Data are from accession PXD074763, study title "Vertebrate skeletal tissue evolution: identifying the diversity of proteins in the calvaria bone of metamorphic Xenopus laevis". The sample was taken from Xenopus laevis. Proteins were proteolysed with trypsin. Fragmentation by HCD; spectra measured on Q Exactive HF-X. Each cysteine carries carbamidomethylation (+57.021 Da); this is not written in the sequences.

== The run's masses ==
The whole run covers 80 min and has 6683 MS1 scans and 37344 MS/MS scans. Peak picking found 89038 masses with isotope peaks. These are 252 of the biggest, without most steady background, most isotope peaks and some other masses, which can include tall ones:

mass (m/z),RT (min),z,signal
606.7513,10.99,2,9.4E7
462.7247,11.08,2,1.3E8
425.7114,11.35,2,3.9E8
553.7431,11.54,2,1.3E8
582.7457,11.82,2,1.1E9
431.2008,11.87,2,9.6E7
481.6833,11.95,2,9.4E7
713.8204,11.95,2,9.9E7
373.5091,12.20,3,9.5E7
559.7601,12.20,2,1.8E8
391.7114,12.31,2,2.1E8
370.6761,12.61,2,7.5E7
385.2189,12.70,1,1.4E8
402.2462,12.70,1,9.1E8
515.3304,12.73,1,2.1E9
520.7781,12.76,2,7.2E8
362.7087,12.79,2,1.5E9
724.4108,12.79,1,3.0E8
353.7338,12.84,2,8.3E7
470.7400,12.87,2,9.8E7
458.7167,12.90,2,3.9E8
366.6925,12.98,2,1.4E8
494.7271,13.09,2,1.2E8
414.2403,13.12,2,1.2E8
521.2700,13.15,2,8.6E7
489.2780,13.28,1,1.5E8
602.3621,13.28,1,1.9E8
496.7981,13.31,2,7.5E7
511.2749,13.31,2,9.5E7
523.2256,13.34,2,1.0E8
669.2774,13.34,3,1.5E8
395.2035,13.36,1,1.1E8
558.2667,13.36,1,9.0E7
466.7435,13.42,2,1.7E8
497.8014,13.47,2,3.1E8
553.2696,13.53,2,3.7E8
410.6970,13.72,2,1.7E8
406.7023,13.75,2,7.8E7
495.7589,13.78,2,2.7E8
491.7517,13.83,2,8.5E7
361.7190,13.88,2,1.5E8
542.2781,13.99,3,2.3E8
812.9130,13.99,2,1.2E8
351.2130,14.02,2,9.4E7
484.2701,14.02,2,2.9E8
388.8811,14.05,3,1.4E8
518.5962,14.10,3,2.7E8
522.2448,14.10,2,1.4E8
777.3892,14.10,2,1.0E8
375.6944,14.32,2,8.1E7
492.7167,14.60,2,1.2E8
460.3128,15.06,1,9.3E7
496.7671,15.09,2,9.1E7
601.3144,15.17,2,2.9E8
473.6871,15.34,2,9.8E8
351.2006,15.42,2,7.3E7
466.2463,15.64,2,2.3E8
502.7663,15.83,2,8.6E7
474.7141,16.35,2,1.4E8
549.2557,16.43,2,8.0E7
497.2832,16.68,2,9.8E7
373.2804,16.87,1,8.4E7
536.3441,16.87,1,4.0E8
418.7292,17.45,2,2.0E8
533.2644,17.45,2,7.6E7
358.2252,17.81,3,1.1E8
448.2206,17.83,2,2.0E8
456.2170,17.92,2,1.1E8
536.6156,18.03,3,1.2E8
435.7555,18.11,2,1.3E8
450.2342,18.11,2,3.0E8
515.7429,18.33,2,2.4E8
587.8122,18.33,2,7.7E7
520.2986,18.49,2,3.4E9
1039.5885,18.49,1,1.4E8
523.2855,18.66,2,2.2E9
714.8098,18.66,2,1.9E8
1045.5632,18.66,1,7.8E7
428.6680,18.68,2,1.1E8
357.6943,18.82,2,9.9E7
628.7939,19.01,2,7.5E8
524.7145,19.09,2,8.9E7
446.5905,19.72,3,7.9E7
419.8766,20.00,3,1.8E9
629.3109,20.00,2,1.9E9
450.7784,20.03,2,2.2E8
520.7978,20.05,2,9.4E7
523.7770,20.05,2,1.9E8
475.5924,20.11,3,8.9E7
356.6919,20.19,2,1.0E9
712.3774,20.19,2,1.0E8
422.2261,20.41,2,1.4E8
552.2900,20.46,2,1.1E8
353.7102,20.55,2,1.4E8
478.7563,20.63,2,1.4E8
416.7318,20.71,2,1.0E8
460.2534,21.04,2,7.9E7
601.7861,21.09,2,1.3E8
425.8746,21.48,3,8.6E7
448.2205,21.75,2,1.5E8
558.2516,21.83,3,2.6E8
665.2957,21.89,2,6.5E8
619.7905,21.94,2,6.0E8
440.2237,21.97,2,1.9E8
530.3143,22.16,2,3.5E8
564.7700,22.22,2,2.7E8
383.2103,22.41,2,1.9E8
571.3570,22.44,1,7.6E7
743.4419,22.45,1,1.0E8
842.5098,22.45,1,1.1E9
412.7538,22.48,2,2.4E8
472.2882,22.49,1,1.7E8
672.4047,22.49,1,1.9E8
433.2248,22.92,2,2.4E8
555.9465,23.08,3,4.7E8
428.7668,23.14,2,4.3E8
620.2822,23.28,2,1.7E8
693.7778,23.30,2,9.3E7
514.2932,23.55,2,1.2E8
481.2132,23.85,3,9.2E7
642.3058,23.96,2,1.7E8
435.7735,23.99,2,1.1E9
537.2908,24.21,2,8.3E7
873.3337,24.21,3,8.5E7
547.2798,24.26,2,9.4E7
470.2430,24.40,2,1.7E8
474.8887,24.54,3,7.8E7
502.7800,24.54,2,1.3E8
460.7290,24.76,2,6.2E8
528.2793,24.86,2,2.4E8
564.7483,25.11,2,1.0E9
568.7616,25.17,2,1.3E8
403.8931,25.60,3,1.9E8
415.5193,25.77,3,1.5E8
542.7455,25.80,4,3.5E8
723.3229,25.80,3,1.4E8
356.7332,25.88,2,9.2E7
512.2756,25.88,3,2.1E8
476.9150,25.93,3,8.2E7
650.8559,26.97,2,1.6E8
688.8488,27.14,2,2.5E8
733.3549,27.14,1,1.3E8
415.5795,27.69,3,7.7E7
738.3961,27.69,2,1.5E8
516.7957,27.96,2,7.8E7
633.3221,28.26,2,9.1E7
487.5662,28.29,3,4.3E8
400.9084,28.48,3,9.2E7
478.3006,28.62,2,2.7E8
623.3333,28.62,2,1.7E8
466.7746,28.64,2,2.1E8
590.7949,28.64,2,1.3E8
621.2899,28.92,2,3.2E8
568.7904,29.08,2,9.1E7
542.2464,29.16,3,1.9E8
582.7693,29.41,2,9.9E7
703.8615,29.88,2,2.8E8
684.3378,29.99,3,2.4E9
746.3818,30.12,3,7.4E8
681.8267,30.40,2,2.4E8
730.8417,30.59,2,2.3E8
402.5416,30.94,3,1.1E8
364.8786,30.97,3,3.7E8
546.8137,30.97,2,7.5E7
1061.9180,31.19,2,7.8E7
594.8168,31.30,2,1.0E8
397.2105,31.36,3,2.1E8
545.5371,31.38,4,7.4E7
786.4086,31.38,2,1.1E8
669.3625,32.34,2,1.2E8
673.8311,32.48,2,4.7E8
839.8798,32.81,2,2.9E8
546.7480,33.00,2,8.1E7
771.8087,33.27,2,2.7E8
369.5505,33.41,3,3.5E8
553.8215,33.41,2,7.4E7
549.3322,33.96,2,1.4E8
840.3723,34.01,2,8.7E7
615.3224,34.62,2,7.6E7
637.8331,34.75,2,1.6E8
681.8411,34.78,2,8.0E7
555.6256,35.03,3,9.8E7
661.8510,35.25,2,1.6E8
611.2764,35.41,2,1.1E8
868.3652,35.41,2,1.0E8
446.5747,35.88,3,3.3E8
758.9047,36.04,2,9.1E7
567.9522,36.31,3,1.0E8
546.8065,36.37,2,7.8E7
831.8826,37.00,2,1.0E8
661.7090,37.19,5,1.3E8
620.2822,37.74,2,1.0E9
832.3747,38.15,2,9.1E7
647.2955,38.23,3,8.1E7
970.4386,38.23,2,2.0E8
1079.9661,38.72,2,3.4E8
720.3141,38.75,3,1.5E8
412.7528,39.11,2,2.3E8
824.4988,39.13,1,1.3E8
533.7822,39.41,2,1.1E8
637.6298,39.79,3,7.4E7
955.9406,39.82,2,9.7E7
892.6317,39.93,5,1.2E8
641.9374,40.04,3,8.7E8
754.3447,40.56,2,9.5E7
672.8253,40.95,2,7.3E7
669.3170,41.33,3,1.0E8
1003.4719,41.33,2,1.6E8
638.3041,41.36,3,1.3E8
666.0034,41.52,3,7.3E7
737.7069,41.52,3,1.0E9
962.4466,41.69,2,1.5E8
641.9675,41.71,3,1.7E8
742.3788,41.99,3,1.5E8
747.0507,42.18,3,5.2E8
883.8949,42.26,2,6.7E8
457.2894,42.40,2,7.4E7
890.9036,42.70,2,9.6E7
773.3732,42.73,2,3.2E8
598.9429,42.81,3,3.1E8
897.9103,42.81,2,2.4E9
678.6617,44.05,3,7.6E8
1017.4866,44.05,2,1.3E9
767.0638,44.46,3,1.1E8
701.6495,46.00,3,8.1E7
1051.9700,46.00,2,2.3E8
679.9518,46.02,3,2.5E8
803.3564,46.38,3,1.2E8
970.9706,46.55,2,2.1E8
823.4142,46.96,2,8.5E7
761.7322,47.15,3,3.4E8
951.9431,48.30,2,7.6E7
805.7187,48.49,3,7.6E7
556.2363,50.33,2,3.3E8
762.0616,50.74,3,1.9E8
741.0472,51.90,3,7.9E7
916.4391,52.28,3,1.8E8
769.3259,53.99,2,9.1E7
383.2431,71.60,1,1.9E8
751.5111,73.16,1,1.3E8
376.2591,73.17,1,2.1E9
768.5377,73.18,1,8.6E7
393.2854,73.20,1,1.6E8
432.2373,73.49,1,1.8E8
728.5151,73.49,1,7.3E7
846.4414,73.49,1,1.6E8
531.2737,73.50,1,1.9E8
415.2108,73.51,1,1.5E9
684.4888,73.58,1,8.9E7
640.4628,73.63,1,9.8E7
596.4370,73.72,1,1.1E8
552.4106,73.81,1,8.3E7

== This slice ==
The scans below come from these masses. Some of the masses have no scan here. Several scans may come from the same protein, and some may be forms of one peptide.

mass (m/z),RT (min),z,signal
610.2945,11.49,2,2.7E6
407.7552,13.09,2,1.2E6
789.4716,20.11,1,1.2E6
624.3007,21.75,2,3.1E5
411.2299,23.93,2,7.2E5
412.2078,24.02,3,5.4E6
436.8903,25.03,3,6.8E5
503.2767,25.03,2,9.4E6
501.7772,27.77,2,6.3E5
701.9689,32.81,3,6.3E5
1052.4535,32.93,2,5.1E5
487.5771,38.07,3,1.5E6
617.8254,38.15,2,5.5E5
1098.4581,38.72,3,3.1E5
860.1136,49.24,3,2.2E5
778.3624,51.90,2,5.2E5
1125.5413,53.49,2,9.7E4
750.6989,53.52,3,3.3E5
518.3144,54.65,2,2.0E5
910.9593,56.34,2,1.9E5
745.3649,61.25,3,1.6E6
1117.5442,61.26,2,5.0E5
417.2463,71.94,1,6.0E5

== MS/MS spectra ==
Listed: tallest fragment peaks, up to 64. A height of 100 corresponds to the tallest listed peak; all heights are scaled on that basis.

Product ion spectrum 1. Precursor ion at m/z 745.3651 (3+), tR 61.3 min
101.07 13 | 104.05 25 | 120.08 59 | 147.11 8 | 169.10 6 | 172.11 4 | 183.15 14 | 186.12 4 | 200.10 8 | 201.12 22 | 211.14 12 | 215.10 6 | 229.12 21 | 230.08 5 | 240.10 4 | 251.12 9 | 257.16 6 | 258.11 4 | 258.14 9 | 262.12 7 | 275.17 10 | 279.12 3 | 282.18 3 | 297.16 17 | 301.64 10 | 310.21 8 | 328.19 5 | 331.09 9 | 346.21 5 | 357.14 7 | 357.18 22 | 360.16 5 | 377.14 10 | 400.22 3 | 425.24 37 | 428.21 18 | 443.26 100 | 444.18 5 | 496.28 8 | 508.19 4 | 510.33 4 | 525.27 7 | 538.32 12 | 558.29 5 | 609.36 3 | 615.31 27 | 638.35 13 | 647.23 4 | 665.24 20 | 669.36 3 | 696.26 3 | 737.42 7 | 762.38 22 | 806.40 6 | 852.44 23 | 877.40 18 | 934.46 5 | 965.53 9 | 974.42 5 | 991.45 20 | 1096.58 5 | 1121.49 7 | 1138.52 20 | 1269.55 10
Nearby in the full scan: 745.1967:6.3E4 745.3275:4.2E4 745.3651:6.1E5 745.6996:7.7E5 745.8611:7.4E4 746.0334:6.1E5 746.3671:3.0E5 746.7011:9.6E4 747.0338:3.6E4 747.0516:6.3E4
Peptide matches: {"VEQAPIVDIMFNDFGDPAQK": "99%"}
From: Collagen alpha-1(V) chain isoform X1 (col5a1.S, A0A8J0TPQ0)
Annotated peaks: 101.07: imm Q; 104.05: imm M; 120.08: imm F; 147.11: y1; 169.10: internal AP; 172.11: internal QA-CO; 183.15: internal PI-CO; 200.10: internal QA; 201.12: a2; 211.14: internal PI; 215.10: internal VD; 229.12: b2; 230.08: internal ND; 240.10: internal EQ-H2O; 251.12: internal MF-CO; 257.16: y2-H2O; 258.11: internal EQ; 258.14: y2-NH3; 262.12: internal FN; 275.17: y2; 279.12: internal MF; 282.18: internal API; 297.16: internal QAP; 310.21: internal PIV; 328.19: internal IVD; 346.21: y3; 357.18: b3; 360.16: internal DIM; 377.14: internal FND; 400.22: a4; 425.24: internal PIVD; 428.21: b4; 443.26: y4; 508.19: internal MFND; 525.27: b5; 538.32: internal PIVDI; 558.29: y5; 615.31: y6; 638.35: b6; 669.36: internal PIVDIM; 737.42: b7; 762.38: y7; 852.44: b8; 877.40: y8; 965.53: b9; 974.42: y9-NH3; 991.45: y9; 1096.58: b10; 1121.49: y10-NH3; 1138.52: y10; 1269.55: y11

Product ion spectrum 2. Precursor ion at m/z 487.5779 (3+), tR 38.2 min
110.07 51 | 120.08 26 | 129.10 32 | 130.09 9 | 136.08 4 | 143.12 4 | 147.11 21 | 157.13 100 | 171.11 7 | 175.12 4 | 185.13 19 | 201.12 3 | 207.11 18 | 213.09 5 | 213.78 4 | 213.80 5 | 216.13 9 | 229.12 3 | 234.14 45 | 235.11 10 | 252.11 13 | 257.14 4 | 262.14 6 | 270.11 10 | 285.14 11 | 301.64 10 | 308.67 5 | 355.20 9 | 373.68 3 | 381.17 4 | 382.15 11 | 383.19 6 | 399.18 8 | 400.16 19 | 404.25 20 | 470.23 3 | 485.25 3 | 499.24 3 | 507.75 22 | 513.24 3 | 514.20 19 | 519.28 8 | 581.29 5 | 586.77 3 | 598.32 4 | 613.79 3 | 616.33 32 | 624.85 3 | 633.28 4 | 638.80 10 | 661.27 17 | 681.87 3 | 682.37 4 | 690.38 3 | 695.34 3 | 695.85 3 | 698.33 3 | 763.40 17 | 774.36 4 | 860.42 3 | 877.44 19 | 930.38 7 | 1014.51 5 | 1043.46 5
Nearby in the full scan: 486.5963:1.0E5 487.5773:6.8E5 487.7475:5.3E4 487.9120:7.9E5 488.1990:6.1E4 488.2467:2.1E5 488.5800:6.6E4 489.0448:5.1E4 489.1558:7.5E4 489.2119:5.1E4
Peptide matches: {"ALDFHNFPDGISK": "99%"}
From: Collagen alpha-1(V) chain isoform X1 (col5a1.S, A0A8J0TPQ0)
Annotated peaks: 110.07: imm H; 120.08: imm F; 129.10: y1-H2O; 130.09: y1-NH3; 143.12: internal GI-CO; 147.11: y1; 157.13: a2; 171.11: internal GI; 185.13: b2; 201.12: internal IS; 213.09: internal PD; 216.13: y2-H2O; 229.12: internal LD; 234.14: y2; 252.11: internal HN; 257.14: internal FH-CO; 270.11: internal PDG; 285.14: internal FH; 308.67: y6^2+; 383.19: internal PDGI; 399.18: internal FHN; 400.16: internal DFH; 404.25: y4; 499.24: y9-NH3^2+; 507.75: y9^2+; 514.20: internal DFHN; 519.28: y5; 581.29: y10^2+; 598.32: y6-H2O; 616.33: y6; 638.80: y11^2+; 695.34: y12^2+; 695.85: y12^2+ isotope; 698.33: b6; 763.40: y7; 860.42: y8-NH3; 877.44: y8; 1014.51: y9

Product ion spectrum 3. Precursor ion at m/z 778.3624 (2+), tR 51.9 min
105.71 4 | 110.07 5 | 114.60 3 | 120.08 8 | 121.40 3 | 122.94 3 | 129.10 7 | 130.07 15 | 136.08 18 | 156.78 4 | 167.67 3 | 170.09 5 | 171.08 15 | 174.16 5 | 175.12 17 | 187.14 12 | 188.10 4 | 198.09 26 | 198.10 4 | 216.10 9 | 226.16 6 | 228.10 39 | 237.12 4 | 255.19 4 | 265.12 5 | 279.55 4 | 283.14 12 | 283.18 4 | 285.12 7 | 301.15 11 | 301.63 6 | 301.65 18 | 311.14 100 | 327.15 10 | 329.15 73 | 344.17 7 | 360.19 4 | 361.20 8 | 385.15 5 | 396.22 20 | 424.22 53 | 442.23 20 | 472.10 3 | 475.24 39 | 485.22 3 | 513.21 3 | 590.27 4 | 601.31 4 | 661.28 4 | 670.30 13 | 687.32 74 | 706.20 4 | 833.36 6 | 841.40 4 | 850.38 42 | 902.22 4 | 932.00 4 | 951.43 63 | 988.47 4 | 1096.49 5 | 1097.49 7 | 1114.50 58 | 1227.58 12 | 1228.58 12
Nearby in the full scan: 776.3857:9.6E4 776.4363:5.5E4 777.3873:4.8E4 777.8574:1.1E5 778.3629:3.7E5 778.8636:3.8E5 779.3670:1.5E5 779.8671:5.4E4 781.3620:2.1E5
Peptide matches: {"[Acetyl]-AGGTLYTYPDNWR": "99%"}
From: Elongation factor 1-gamma-A (eef1g-a, P26642) (or a close relative)
Annotated peaks: 136.08: imm Y; 171.08: b2; 175.12: y1; 198.09: internal GGT-H2O; 216.10: internal GGT; 228.10: b3; 237.12: internal YT-CO; 265.12: internal YT; 301.15: a4; 311.14: b4-H2O; 329.15: b4; 344.17: y2-NH3; 361.20: y2; 424.22: b5-H2O; 442.23: b5; 475.24: y3; 513.21: internal PDNW; 590.27: y4; 670.30: y5-NH3; 687.32: y5; 833.36: y6-NH3; 850.38: y6; 951.43: y7; 1096.49: y8-H2O; 1114.50: y8; 1227.58: y9; 1228.58: y9 isotope

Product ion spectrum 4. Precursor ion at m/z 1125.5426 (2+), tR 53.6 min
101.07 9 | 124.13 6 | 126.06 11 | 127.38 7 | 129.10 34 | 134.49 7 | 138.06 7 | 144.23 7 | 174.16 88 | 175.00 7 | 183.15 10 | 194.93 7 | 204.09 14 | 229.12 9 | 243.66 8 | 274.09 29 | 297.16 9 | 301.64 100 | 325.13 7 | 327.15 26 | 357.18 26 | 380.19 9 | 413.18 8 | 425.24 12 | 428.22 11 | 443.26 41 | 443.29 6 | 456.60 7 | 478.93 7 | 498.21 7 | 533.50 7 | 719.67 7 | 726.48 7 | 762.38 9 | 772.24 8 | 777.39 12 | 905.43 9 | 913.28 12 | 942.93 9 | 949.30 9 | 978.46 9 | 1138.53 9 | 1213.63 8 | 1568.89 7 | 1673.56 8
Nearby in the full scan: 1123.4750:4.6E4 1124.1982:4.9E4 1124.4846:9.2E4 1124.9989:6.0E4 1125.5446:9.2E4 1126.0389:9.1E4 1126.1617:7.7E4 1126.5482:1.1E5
Against scan 1, the neutral mass is about 16.00 Da heavier. Recurring here: scan 1's b2, b3, b4, y4, y7 and y10.
Peptide matches: {"VEQAPIVDIM[Oxidation]FNDFGDPAQK": "90%"}
From: Collagen alpha-1(V) chain isoform X1 (col5a1.S, A0A8J0TPQ0)
Annotated peaks: 101.07: imm Q; 129.10: y1-H2O; 229.12: b2; 357.18: b3; 428.22: b4; 443.26: y4; 762.38: y7; 1138.53: y10

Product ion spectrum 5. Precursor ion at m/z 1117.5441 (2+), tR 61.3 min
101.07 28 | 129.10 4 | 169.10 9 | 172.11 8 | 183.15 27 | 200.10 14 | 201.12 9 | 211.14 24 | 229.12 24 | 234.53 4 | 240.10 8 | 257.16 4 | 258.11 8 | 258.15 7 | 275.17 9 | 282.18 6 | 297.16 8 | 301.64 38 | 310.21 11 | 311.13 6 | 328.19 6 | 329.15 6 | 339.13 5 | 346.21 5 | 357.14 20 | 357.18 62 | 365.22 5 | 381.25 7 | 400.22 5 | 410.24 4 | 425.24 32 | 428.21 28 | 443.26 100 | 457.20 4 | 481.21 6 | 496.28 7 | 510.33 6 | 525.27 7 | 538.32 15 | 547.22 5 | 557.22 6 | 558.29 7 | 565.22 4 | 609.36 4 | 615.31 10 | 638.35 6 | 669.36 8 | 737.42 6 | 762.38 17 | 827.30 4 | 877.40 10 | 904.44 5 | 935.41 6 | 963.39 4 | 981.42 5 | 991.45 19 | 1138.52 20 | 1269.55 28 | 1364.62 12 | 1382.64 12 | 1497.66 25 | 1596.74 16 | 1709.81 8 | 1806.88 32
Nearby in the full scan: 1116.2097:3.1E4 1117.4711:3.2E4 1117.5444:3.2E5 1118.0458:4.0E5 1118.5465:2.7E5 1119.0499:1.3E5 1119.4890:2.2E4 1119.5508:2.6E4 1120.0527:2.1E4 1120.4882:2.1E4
The same neutral mass as scan 1, at another charge and at about the same time. Shared peaks include that scan's y4, y5, y6, y7, y8, y9, y10 and y11.
Peptide matches: {"VEQAPIVDIMFNDFGDPAQK": "99%"}
From: Collagen alpha-1(V) chain isoform X1 (col5a1.S, A0A8J0TPQ0)
Annotated peaks: 101.07: imm Q; 129.10: y1-H2O; 169.10: internal AP; 172.11: internal QA-CO; 183.15: internal PI-CO; 200.10: internal QA; 201.12: a2; 211.14: internal PI; 229.12: b2; 240.10: internal EQ-H2O; 257.16: y2-H2O; 258.11: internal EQ; 258.15: y2-NH3; 275.17: y2; 282.18: internal API; 297.16: internal QAP; 310.21: internal PIV; 311.13: internal EQA-H2O; 328.19: internal IVD; 329.15: internal EQA; 346.21: y3; 357.18: b3; 381.25: internal APIV; 400.22: a4; 410.24: internal QAPI; 425.24: internal PIVD; 428.21: b4; 443.26: y4; 525.27: b5; 538.32: internal PIVDI; 558.29: y5; 615.31: y6; 638.35: b6; 669.36: internal PIVDIM; 737.42: b7; 762.38: y7; 877.40: y8; 991.45: y9; 1138.52: y10; 1269.55: y11; 1364.62: y12-H2O; 1382.64: y12; 1497.66: y13; 1596.74: y14; 1709.81: y15; 1806.88: y16

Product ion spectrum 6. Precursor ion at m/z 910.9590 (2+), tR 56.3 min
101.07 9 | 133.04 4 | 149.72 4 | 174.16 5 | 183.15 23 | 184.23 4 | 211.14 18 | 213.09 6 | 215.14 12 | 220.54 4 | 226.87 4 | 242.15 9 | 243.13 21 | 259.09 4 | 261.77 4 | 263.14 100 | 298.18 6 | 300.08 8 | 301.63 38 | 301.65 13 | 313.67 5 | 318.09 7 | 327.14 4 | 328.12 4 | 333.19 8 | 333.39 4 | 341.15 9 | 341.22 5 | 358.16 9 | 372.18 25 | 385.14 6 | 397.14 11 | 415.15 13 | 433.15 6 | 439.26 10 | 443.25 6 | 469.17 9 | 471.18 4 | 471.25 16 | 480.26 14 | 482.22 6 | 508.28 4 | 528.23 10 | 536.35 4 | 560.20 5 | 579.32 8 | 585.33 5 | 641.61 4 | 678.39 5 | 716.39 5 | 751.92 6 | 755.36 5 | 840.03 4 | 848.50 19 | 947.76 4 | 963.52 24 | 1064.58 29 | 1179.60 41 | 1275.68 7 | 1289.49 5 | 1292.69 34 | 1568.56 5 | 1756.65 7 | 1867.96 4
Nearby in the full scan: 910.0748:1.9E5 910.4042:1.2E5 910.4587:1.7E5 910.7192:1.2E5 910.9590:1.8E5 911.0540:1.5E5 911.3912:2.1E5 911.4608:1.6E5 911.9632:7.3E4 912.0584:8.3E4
Peptide matches: {"DDSPIIDTN[Deamidated]GIVVFGTR as its M+1 isotope": "90%"}
From: Collagen alpha-1(V) chain isoform X1 (col5a1.S, A0A8J0TPQ0)
Annotated peaks: 298.18: internal SPI; 300.08: b3-H2O; 318.09: b3; 333.19: y3; 397.14: b4-H2O; 415.15: b4; 439.26: internal PIID; 443.25: internal IIDT; 480.26: y4; 528.23: b5; 579.32: y5; 678.39: y6; 751.92: y14^2+; 848.50: y8; 963.52: y9; 1064.58: y10; 1179.60: y11; 1292.69: y12

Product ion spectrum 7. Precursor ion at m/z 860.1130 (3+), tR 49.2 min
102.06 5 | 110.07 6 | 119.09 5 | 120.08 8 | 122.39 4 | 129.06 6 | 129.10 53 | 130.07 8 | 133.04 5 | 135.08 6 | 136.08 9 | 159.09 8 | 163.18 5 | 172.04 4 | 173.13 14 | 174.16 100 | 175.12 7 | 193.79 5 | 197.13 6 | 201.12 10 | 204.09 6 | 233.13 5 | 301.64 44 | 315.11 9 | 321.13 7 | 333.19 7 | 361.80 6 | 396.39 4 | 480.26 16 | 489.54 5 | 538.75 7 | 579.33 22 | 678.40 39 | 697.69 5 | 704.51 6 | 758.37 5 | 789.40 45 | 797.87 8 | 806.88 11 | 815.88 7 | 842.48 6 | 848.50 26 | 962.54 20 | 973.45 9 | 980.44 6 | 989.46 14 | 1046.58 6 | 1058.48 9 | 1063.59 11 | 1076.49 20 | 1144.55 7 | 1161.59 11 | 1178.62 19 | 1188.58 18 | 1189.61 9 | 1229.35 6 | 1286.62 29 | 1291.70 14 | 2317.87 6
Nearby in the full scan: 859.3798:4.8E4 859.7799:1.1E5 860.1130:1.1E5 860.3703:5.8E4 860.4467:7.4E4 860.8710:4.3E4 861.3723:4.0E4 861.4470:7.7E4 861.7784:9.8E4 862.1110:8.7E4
Peptide matches: {"VTSSLDRDDSPIIDTNGIVVFGTR as its M+1 isotope": "99%"}
From: Collagen alpha-1(V) chain isoform X1 (col5a1.S, A0A8J0TPQ0)
Annotated peaks: 120.08: imm F; 173.13: a2; 175.12: y1; 201.12: b2; 333.19: y3; 480.26: y4; 538.75: b10^2+; 579.33: y5; 678.40: y6; 848.50: y8; 962.54: y9; 989.46: b9; 1058.48: b10-H2O; 1063.59: y10; 1076.49: b10; 1161.59: y11-NH3; 1178.62: y11; 1286.62: b12; 1291.70: y12

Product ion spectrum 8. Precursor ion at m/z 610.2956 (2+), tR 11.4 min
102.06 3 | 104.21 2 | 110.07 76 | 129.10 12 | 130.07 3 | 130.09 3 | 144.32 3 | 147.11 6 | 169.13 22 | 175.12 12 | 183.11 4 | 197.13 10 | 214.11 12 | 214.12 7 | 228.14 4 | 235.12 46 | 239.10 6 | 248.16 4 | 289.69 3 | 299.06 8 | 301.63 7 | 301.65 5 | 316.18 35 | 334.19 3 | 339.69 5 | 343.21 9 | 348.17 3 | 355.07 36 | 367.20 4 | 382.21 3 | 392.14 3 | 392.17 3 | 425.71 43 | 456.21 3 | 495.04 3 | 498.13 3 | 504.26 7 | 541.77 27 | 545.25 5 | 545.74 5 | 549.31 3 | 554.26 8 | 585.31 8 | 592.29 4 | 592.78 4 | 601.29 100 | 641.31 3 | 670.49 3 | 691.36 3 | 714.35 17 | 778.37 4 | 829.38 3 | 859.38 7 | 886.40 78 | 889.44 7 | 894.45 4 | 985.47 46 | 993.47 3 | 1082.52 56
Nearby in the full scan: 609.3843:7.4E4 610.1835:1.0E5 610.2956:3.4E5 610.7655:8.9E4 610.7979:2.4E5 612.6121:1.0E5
Peptide matches: {"HPVGDEQNPAR": "99%"}
From: Collagen alpha-1(V) chain isoform X1 (col5a1.S, A0A8J0TPQ0)
Annotated peaks: 102.06: imm E; 110.07: imm H; 169.13: internal PV-CO; 175.12: y1; 197.13: internal PV; 235.12: b2; 316.18: b3-H2O; 334.19: b3; 343.21: y3; 541.77: y10^2+; 585.31: y5; 601.29: p-H2O^2+; 714.35: y6; 829.38: y7; 859.38: b8-H2O; 886.40: y8; 985.47: y9; 1082.52: y10

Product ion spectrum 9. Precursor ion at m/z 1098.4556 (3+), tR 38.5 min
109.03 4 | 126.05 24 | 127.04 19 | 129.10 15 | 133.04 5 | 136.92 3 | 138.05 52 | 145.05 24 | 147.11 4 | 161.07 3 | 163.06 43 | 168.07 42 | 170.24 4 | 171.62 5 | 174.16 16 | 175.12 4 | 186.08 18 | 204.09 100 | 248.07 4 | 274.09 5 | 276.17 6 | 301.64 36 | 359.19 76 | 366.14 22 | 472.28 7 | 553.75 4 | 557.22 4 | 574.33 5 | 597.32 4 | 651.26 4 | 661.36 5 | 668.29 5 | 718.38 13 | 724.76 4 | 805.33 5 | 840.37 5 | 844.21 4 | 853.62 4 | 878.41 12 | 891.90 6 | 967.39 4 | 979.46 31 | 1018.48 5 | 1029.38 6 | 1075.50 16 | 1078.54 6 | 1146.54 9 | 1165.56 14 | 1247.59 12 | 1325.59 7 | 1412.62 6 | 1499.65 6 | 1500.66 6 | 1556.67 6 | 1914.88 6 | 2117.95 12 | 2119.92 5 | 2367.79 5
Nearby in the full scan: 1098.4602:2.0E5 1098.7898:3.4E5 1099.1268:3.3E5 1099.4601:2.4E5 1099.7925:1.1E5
Peptide matches: {"VFCN[Glycan:HexNAc2Hex6]FTAGGESCIIPDK": "90%"}
From: Collagen alpha-1(V) chain isoform X1 (col5a1.S, A0A8J0TPQ0)
Annotated peaks: 129.10: y1-H2O; 133.04: imm C(cam); 138.05: HexNAc fragment; 147.11: y1; 168.07: HexNAc-2H2O; 186.08: HexNAc-H2O; 204.09: HexNAc; 248.07: internal SC; 359.19: y3; 366.14: HexHexNAc; 472.28: y4; 651.26: b5-NH3; 668.29: b5; 840.37: b7; 1018.48: y9; 1075.50: y10; 1146.54: y11; 1247.59: y12; 1556.67: b14; 1914.88: Y0; 2117.95: Y1

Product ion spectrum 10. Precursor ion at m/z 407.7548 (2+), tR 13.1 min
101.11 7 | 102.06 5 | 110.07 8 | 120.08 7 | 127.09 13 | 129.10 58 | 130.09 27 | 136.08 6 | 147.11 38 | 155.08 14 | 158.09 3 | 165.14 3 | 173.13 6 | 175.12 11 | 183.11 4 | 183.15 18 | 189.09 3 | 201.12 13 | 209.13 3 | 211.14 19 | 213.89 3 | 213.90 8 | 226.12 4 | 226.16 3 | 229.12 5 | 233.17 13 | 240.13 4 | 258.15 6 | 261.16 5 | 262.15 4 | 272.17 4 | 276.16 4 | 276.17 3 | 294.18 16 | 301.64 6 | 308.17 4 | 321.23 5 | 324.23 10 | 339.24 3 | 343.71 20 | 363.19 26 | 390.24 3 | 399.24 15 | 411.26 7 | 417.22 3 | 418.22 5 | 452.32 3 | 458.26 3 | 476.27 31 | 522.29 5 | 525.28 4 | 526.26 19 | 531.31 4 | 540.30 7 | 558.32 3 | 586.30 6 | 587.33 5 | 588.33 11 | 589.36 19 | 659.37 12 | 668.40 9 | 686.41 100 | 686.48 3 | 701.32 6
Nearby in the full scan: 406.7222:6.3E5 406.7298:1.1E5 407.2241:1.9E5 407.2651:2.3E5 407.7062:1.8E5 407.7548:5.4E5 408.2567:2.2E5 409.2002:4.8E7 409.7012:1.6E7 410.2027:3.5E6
Peptide matches: {"KPLISEK": "50%", "KPIISEK": "50%"}
The sequence fits with Ile and with Leu.
From: Uncharacterized protein (XELAEV_18008555mg, A0A974I5P8)
Annotated peaks, taking the likeliest candidate: 101.11: a1; 102.06: imm E; 129.10: y1-H2O; 130.09: y1-NH3; 147.11: y1; 173.13: internal IS-CO; 183.11: internal IS-H2O; 183.15: internal PL-CO; 201.12: internal IS; 209.13: b2-NH3; 211.14: internal PL; 226.16: b2; 258.15: y2-H2O; 276.16: y2; 321.23: b3-H2O; 324.23: internal PLI; 339.24: b3; 343.71: y6^2+; 363.19: y3; 399.24: p-NH3^2+; 411.26: internal PLIS; 452.32: b4; 458.26: y4-H2O; 476.27: y4; 540.30: internal PLISE; 589.36: y5; 668.40: b6; 686.41: y6

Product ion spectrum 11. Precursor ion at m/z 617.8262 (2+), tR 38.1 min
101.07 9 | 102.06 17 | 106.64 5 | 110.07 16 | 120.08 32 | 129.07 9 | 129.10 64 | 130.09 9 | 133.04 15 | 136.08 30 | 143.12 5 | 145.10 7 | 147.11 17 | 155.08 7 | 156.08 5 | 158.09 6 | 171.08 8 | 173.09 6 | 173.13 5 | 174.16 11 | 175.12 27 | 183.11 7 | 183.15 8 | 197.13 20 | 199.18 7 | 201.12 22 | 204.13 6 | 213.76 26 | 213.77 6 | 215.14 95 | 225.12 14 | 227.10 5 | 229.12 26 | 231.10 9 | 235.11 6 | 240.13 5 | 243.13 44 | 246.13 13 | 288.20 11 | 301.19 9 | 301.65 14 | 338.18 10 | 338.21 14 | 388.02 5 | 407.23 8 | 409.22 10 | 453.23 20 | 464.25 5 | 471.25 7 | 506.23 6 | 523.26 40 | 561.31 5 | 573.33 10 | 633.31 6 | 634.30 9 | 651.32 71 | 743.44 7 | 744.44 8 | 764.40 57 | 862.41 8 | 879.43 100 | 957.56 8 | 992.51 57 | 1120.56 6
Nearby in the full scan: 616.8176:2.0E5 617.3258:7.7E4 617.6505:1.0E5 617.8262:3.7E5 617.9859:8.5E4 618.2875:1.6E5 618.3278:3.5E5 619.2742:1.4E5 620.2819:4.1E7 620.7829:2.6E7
Peptide matches: {"ELLDIQNAYR": "99%"}
From: Annexin A2-A (anxa2-a, P27006) (or a close relative)
Annotated peaks: 101.07: imm Q; 102.06: a1; 136.08: imm Y; 158.09: y1-NH3; 175.12: y1; 201.12: internal LD-CO; 215.14: a2; 225.12: b2-H2O; 229.12: internal LD; 235.11: internal AY; 243.13: b2; 338.18: y2; 338.21: b3-H2O; 409.22: y3; 453.23: b4-H2O; 471.25: b4; 506.23: y4-NH3; 523.26: y4; 634.30: y5-NH3; 651.32: y5; 764.40: y6; 862.41: y7-NH3; 879.43: y7; 992.51: y8

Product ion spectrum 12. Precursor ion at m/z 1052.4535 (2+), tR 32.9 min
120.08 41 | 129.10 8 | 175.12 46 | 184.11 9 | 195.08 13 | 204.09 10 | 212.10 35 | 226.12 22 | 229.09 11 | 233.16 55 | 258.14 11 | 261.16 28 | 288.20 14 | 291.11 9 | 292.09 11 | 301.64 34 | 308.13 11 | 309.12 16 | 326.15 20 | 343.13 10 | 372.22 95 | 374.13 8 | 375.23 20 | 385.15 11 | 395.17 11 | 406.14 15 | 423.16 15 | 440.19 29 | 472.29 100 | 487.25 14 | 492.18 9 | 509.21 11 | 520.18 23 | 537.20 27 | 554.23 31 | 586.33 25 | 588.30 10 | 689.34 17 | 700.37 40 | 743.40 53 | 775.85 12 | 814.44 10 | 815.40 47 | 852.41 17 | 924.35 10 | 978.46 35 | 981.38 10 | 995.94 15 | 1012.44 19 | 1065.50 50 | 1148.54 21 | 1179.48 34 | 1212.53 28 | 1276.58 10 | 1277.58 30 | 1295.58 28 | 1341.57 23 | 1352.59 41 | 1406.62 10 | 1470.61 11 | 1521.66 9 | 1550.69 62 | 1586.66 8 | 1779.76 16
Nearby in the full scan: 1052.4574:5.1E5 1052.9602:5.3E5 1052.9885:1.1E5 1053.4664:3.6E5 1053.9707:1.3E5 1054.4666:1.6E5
Peptide matches: {"FLGSNDEEM[Oxidation]SYDNNPSIR": "99%"}
From: Collagen alpha-1(V) chain isoform X1 (col5a1.S, A0A8J0TPQ0)
Annotated peaks: 120.08: imm F; 175.12: y1; 233.16: a2; 258.14: internal LGS; 261.16: b2; 288.20: y2; 374.13: internal GSND; 375.23: y3; 472.29: y4; 586.33: y5; 700.37: y6; 815.40: y7; 978.46: y8; 1065.50: y9; 1148.54: y10-CH4SO; 1212.53: y10; 1277.58: y11-CH4SO; 1341.57: y11; 1406.62: y12-CH4SO; 1470.61: y12
Another precursor seems to contribute: NPNNNPTGPWCYTTDPQK [z=2] - 212.10: b2; 326.15: b3; 372.22: y3; 440.19: b4; 487.25: y4; 554.23: b5; 588.30: y5; 689.34: y6; 852.41: y7; 1012.44: y8; 1352.59: y11; 1550.69: y13

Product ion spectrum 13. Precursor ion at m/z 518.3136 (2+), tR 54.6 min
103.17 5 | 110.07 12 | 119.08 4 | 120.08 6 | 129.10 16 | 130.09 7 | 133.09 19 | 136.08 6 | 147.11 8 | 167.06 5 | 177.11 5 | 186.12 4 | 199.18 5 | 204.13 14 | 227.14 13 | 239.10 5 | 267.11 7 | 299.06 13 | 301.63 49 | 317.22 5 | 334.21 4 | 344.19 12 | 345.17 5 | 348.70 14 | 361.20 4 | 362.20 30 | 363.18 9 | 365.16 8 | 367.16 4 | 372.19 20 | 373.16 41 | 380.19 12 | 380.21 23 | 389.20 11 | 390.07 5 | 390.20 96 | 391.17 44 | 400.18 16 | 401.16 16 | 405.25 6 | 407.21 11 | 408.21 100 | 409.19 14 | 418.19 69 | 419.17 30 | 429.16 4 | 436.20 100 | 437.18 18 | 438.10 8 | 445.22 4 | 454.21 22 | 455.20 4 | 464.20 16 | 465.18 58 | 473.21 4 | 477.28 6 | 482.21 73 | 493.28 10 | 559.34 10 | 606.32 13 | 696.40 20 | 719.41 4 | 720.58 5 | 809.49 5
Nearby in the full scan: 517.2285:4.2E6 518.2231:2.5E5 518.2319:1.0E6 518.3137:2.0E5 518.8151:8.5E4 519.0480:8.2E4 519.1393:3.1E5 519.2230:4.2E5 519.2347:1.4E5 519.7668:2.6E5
Peptide matches: {"[Acetyl]-ALIHEILGK": "90%"}
From: Annexin A2-A (anxa2-a, P27006) (or a close relative)
Annotated peaks: 110.07: imm H; 129.10: y1-H2O; 130.09: y1-NH3; 147.11: y1; 186.12: y2-H2O; 204.13: y2; 227.14: b2; 317.22: y3; 348.70: y6^2+; 405.25: y7^2+; 477.28: b4; 559.34: y5; 606.32: b5; 696.40: y6; 719.41: b6; 809.49: y7

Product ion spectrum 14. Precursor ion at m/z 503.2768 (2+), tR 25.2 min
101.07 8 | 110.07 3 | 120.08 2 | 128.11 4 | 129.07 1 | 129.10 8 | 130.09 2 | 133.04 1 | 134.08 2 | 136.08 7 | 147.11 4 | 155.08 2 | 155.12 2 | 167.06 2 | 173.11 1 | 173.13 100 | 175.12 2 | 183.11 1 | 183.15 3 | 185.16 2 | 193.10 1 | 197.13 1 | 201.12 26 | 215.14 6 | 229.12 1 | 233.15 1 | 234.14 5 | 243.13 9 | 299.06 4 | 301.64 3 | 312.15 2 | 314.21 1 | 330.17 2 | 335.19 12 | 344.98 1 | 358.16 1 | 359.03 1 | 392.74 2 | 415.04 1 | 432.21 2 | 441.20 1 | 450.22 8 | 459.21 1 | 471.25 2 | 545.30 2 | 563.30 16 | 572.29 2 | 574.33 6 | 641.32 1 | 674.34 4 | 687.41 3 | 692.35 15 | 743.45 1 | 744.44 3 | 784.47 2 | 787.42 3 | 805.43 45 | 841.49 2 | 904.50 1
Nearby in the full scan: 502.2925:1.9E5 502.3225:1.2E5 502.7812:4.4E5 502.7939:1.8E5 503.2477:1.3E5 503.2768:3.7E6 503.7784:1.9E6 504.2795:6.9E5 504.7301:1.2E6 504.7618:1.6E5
Peptide matches: {"TVLELDTSK": "99%"}
From: Collagen alpha-1(V) chain isoform X1 (col5a1.S, A0A8J0TPQ0)
Annotated peaks: 129.10: y1-H2O; 130.09: y1-NH3; 147.11: y1; 173.13: a2; 183.11: b2-H2O; 201.12: b2; 215.14: internal LE-CO; 229.12: internal LD; 234.14: y2; 243.13: internal LE; 312.15: internal LDT-H2O; 314.21: b3; 330.17: internal LDT; 335.19: y3; 358.16: internal ELD; 432.21: y4-H2O; 450.22: y4; 459.21: internal ELDT; 471.25: internal LELD; 545.30: y5-H2O; 563.30: y5; 674.34: y6-H2O; 692.35: y6; 787.42: y7-H2O; 805.43: y7; 904.50: y8
Another precursor seems to contribute: YGPLAQSIR [z=2] - 175.12: y1; 574.33: y5; 687.41: y6; 784.47: y7; 841.49: y8

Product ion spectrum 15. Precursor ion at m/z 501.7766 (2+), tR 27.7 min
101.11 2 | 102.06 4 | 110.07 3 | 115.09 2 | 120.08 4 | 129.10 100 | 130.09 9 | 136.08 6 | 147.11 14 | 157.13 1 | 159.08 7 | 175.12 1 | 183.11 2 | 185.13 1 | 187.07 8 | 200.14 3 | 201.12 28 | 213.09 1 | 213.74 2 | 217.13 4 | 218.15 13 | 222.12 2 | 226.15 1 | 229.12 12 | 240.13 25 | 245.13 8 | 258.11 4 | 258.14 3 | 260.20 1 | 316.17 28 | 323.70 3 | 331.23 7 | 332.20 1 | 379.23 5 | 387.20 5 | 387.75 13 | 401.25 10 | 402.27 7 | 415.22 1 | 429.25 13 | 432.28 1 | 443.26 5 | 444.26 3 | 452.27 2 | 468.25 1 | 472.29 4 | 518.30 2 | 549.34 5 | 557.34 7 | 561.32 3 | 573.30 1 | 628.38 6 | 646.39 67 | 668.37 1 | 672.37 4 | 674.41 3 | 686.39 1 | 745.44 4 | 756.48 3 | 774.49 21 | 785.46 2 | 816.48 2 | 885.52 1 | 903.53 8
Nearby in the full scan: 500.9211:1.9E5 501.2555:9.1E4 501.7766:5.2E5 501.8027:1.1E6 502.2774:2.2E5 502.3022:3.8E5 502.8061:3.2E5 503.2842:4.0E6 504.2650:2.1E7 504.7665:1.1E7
Peptide matches: {"DAAAIETAIK": "90%"}
From: Annexin A2-A (anxa2-a, P27006) (or a close relative)
Annotated peaks: 101.11: imm K; 102.06: imm E; 129.10: y1-H2O; 130.09: y1-NH3; 147.11: y1; 159.08: a2; 187.07: b2; 258.11: b3; 260.20: y2; 331.23: y3; 432.28: y4; 444.26: y9^2+; 561.32: y5; 674.41: y6; 745.44: y7; 816.48: y8

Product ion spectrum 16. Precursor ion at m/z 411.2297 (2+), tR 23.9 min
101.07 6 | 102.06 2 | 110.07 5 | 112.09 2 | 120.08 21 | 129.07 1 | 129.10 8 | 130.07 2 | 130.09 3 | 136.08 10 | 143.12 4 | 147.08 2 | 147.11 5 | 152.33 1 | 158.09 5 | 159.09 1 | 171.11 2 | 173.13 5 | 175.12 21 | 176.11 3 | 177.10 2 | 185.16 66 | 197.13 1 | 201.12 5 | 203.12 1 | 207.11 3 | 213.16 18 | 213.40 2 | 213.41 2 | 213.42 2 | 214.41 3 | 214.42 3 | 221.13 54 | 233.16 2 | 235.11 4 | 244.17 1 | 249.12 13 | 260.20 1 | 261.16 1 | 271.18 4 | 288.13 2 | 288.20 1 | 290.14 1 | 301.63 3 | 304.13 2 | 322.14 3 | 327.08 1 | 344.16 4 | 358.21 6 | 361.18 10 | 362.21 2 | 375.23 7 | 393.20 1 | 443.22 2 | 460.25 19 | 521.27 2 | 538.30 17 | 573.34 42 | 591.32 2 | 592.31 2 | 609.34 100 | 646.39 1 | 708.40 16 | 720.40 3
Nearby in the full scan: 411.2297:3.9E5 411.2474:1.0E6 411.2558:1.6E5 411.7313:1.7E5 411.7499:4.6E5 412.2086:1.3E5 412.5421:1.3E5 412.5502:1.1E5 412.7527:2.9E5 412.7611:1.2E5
Peptide matches: {"TFLVGER": "80%", "other": "20%"}
From: Elongation factor 1-gamma-A (eef1g-a, P26642) (or a close relative), if the peptide is right
Annotated peaks: 102.06: imm E; 112.09: imm R-NH3; 120.08: imm F; 158.09: y1-NH3; 175.12: y1; 221.13: a2; 249.12: b2; 344.16: y3-NH3; 361.18: y3; 362.21: b3; 443.22: y4-NH3; 460.25: y4; 573.34: y5; 720.40: y6

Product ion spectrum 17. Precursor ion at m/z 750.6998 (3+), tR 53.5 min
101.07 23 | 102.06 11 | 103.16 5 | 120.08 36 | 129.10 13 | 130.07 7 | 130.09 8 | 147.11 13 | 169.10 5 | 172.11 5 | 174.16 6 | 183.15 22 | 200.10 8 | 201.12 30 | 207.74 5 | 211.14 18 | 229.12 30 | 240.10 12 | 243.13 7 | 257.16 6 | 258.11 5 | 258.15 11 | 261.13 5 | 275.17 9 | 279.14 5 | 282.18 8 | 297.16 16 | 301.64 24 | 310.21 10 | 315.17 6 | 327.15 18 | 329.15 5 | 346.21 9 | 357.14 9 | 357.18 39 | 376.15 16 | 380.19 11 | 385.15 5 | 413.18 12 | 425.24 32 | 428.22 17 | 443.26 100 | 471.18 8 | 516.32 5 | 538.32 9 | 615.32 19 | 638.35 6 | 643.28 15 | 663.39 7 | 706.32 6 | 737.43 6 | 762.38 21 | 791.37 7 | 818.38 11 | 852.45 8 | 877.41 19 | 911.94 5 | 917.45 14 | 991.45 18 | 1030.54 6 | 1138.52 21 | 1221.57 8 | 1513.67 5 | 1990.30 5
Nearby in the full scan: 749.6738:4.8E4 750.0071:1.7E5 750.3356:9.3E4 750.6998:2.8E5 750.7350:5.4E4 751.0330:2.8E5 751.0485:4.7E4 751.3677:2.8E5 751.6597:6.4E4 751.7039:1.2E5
Same neutral mass as scan 4, in a different charge state and at about the same time. Recurring here: that scan's b2, b3, b4, y4, y7 and y10.
Peptide matches: {"VEQAPIVDIM[Oxidation]FNDFGDPAQK": "99%"}
From: Collagen alpha-1(V) chain isoform X1 (col5a1.S, A0A8J0TPQ0)
Annotated peaks: 101.07: imm Q; 102.06: imm E; 120.08: imm F; 129.10: y1-H2O; 130.09: y1-NH3; 147.11: y1; 169.10: internal AP; 172.11: internal QA-CO; 183.15: internal PI-CO; 200.10: internal QA; 201.12: a2; 211.14: internal PI; 229.12: b2; 240.10: internal EQ-H2O; 257.16: y2-H2O; 258.11: internal EQ; 258.15: y2-NH3; 261.13: internal IM[Oxidation]; 275.17: y2; 282.18: internal API; 297.16: internal QAP; 310.21: internal PIV; 329.15: internal EQA; 346.21: y3; 357.18: b3; 376.15: internal DIM[Oxidation]; 425.24: internal PIVD; 428.22: b4; 443.26: y4; 538.32: internal PIVDI; 615.32: y6; 638.35: b6; 643.28: y11^2+; 737.43: b7; 762.38: y7; 852.45: b8; 877.41: y8; 911.94: y16^2+; 991.45: y9; 1138.52: y10; 1221.57: y11-CH4SO; 1513.67: y13

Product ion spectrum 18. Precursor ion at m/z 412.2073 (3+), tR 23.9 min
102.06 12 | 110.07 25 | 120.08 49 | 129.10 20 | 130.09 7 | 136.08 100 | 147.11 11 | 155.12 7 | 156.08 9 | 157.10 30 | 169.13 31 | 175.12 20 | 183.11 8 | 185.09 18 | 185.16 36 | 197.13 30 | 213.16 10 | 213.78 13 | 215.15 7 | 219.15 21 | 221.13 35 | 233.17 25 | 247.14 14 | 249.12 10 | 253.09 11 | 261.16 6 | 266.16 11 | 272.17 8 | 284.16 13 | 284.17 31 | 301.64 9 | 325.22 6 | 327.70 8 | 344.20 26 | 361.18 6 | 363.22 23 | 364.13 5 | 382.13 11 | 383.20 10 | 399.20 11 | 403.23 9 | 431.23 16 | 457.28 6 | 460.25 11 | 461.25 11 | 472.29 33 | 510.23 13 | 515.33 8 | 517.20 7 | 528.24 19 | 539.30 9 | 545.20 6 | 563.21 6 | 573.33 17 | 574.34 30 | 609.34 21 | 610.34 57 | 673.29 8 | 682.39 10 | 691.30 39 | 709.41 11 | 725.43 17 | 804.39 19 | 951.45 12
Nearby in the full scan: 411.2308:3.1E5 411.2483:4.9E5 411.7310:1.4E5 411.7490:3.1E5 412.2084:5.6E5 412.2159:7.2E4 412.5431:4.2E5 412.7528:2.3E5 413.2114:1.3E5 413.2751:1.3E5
Peptide matches: {"SPVFIYEDHK": "99%"}
From: Collagen alpha-1(V) chain isoform X1 (col5a1.S, A0A8J0TPQ0)
Annotated peaks: 102.06: imm E; 110.07: imm H; 120.08: imm F; 129.10: y1-H2O; 130.09: y1-NH3; 136.08: imm Y; 147.11: y1; 157.10: a2; 185.09: b2; 266.16: y2-H2O; 284.16: b3; 284.17: y2; 344.20: internal PVF; 364.13: internal EDH-H2O; 382.13: internal EDH; 383.20: y9^3+; 399.20: y3; 403.23: a4; 431.23: b4; 457.28: internal PVFI; 510.23: y4-H2O; 528.24: y4; 545.20: internal YEDH; 673.29: y5-H2O; 691.30: y5; 804.39: y6; 951.45: b8

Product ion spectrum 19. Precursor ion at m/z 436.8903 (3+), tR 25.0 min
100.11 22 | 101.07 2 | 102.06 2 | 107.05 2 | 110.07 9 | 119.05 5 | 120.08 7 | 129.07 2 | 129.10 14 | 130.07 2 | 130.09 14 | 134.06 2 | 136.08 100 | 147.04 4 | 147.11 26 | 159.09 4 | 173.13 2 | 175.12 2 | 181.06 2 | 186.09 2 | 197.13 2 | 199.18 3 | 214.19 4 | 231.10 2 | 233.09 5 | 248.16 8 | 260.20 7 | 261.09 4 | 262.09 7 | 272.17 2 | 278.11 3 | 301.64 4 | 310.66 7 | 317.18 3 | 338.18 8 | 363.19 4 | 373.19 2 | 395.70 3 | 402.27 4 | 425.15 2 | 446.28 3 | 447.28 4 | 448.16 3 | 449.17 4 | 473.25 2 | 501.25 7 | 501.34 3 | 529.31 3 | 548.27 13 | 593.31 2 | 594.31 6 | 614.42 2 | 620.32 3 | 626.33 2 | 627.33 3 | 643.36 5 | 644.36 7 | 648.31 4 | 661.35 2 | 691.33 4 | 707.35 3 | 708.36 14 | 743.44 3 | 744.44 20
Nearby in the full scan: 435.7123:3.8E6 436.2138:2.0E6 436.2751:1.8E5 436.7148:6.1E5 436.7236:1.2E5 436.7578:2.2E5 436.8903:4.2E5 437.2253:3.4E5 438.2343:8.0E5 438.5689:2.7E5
Peptide matches: {"SLHYFIGQDTK": "99%"}
From: Annexin A2-A (anxa2-a, P27006) (or a close relative)
Annotated peaks: 101.07: imm Q; 110.07: imm H; 120.08: imm F; 129.10: y1-H2O; 130.09: y1-NH3; 136.08: imm Y; 147.11: y1; 173.13: a2; 186.09: internal GQ; 248.16: y2; 338.18: b3; 363.19: y3; 473.25: a4; 501.25: b4; 548.27: y5; 620.32: a5; 648.31: b5; 661.35: y6

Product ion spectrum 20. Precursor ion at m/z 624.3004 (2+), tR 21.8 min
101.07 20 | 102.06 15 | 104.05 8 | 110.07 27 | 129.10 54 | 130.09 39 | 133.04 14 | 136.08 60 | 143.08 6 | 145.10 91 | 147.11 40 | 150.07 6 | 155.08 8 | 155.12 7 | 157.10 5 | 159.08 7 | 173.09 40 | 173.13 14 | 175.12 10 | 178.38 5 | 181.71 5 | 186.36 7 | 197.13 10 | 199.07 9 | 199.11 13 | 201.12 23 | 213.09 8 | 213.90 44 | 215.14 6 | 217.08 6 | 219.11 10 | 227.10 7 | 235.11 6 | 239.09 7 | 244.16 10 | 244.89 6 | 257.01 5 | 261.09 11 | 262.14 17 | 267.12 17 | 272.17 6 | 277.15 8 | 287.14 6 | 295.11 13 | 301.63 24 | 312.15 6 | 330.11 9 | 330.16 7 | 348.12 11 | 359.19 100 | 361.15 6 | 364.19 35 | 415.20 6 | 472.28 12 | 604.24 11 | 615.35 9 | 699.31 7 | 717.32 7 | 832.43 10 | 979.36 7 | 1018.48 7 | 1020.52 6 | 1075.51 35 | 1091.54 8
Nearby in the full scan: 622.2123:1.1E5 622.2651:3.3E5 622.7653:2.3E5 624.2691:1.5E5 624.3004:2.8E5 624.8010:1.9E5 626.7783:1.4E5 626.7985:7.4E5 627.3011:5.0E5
Peptide matches: {"TAGGESCIIPDK": "99%"}
From: Collagen alpha-1(V) chain isoform X1 (col5a1.S, A0A8J0TPQ0)
Annotated peaks: 102.06: imm E; 129.10: y1-H2O; 130.09: y1-NH3; 133.04: imm C(cam); 145.10: a2; 147.11: y1; 155.08: b2-H2O; 173.09: b2; 262.14: y2; 287.14: b4; 359.19: y3; 361.15: internal SCI; 472.28: y4; 832.43: y7; 1018.48: y9; 1075.51: y10

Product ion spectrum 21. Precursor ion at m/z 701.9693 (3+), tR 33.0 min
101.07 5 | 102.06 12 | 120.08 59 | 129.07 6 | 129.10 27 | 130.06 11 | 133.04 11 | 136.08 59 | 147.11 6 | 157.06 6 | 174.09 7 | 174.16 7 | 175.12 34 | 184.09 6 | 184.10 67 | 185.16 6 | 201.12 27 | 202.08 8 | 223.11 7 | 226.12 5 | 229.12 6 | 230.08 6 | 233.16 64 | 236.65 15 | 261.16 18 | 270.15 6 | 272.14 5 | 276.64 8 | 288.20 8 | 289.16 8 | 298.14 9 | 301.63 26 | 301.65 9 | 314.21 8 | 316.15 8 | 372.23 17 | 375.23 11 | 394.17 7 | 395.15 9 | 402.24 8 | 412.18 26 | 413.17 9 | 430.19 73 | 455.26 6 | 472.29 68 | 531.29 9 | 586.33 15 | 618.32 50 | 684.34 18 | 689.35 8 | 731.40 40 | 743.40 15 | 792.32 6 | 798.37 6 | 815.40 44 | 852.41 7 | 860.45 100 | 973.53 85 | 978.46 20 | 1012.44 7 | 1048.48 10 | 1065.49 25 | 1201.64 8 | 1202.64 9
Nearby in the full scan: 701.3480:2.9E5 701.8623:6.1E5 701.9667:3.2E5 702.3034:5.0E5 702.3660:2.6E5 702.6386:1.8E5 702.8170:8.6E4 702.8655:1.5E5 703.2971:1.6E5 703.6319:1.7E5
Same neutral mass as scan 12, in a different charge state and at about the same time. Recurring here: that scan's y1, y2, y3, y4, y5, y7, y8 and y9.
Peptide matches: {"FLGSNDEEM[Oxidation]SYDNNPSIR": "99%"}
From: Collagen alpha-1(V) chain isoform X1 (col5a1.S, A0A8J0TPQ0)
Annotated peaks: 102.06: imm E; 120.08: imm F; 136.08: imm Y; 175.12: y1; 233.16: a2; 236.65: y4^2+; 261.16: b2; 288.20: y2; 375.23: y3; 455.26: y4-NH3; 472.29: y4; 586.33: y5; 798.37: y7-NH3; 815.40: y7; 978.46: y8; 1048.48: y9-NH3; 1065.49: y9

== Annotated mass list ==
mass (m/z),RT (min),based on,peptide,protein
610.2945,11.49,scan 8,HPVGDEQNPAR,col5a1.S
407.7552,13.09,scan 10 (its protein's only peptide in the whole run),KPLISEK (I or L uncertain),Uncharacterized protein (A0A974I5P8) (rests on one peptide)
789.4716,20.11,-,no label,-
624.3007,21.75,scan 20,TAGGESCIIPDK,col5a1.S
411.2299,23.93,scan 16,TFLVGER (uncertain),"eef1g-a (or a close relative), if the peptide is right"
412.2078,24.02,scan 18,SPVFIYEDHK,col5a1.S
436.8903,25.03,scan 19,SLHYFIGQDTK,anxa2-a (or a close relative)
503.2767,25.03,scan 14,TVLELDTSK,col5a1.S
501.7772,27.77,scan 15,DAAAIETAIK,anxa2-a (or a close relative)
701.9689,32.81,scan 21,FLGSNDEEM[Oxidation]SYDNNPSIR,col5a1.S
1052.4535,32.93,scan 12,FLGSNDEEM[Oxidation]SYDNNPSIR,col5a1.S
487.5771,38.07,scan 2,ALDFHNFPDGISK,col5a1.S
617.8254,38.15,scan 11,ELLDIQNAYR,anxa2-a (or a close relative)
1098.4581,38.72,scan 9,VFCN[Glycan:HexNAc2Hex6]FTAGGESCIIPDK,col5a1.S
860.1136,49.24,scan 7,VTSSLDRDDSPIIDTNGIVVFGTR as its M+1 isotope,col5a1.S
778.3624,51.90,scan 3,[Acetyl]-AGGTLYTYPDNWR,eef1g-a (or a close relative)
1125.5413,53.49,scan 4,VEQAPIVDIM[Oxidation]FNDFGDPAQK,col5a1.S
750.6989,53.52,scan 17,VEQAPIVDIM[Oxidation]FNDFGDPAQK,col5a1.S
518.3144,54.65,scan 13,[Acetyl]-ALIHEILGK,anxa2-a (or a close relative)
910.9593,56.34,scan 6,DDSPIIDTN[Deamidated]GIVVFGTR as its M+1 isotope,col5a1.S
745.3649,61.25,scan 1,VEQAPIVDIMFNDFGDPAQK,col5a1.S
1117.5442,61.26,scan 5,VEQAPIVDIMFNDFGDPAQK,col5a1.S
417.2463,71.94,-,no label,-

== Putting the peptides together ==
- Scans 1, 2, 4, 5, 6, 7, 8, 9, 12, 14, 17, 18, 20 and 21: 10 peptides of Collagen alpha-1(V) chain isoform X1 (col5a1.S, A0A8J0TPQ0). These scans cover residues 43-55, 133-142, 185-208, 1644-1654, 1686-1702, 1783-1800 and 1815-1843 of its 1855 residues.
- Scans 11, 13, 15 and 19: 4 peptides of Annexin A2-A (anxa2-a, P27006). These scans cover residues 2-10, 39-48, 140-149 and 315-325 of its 340 residues. Each could also come from a close relative.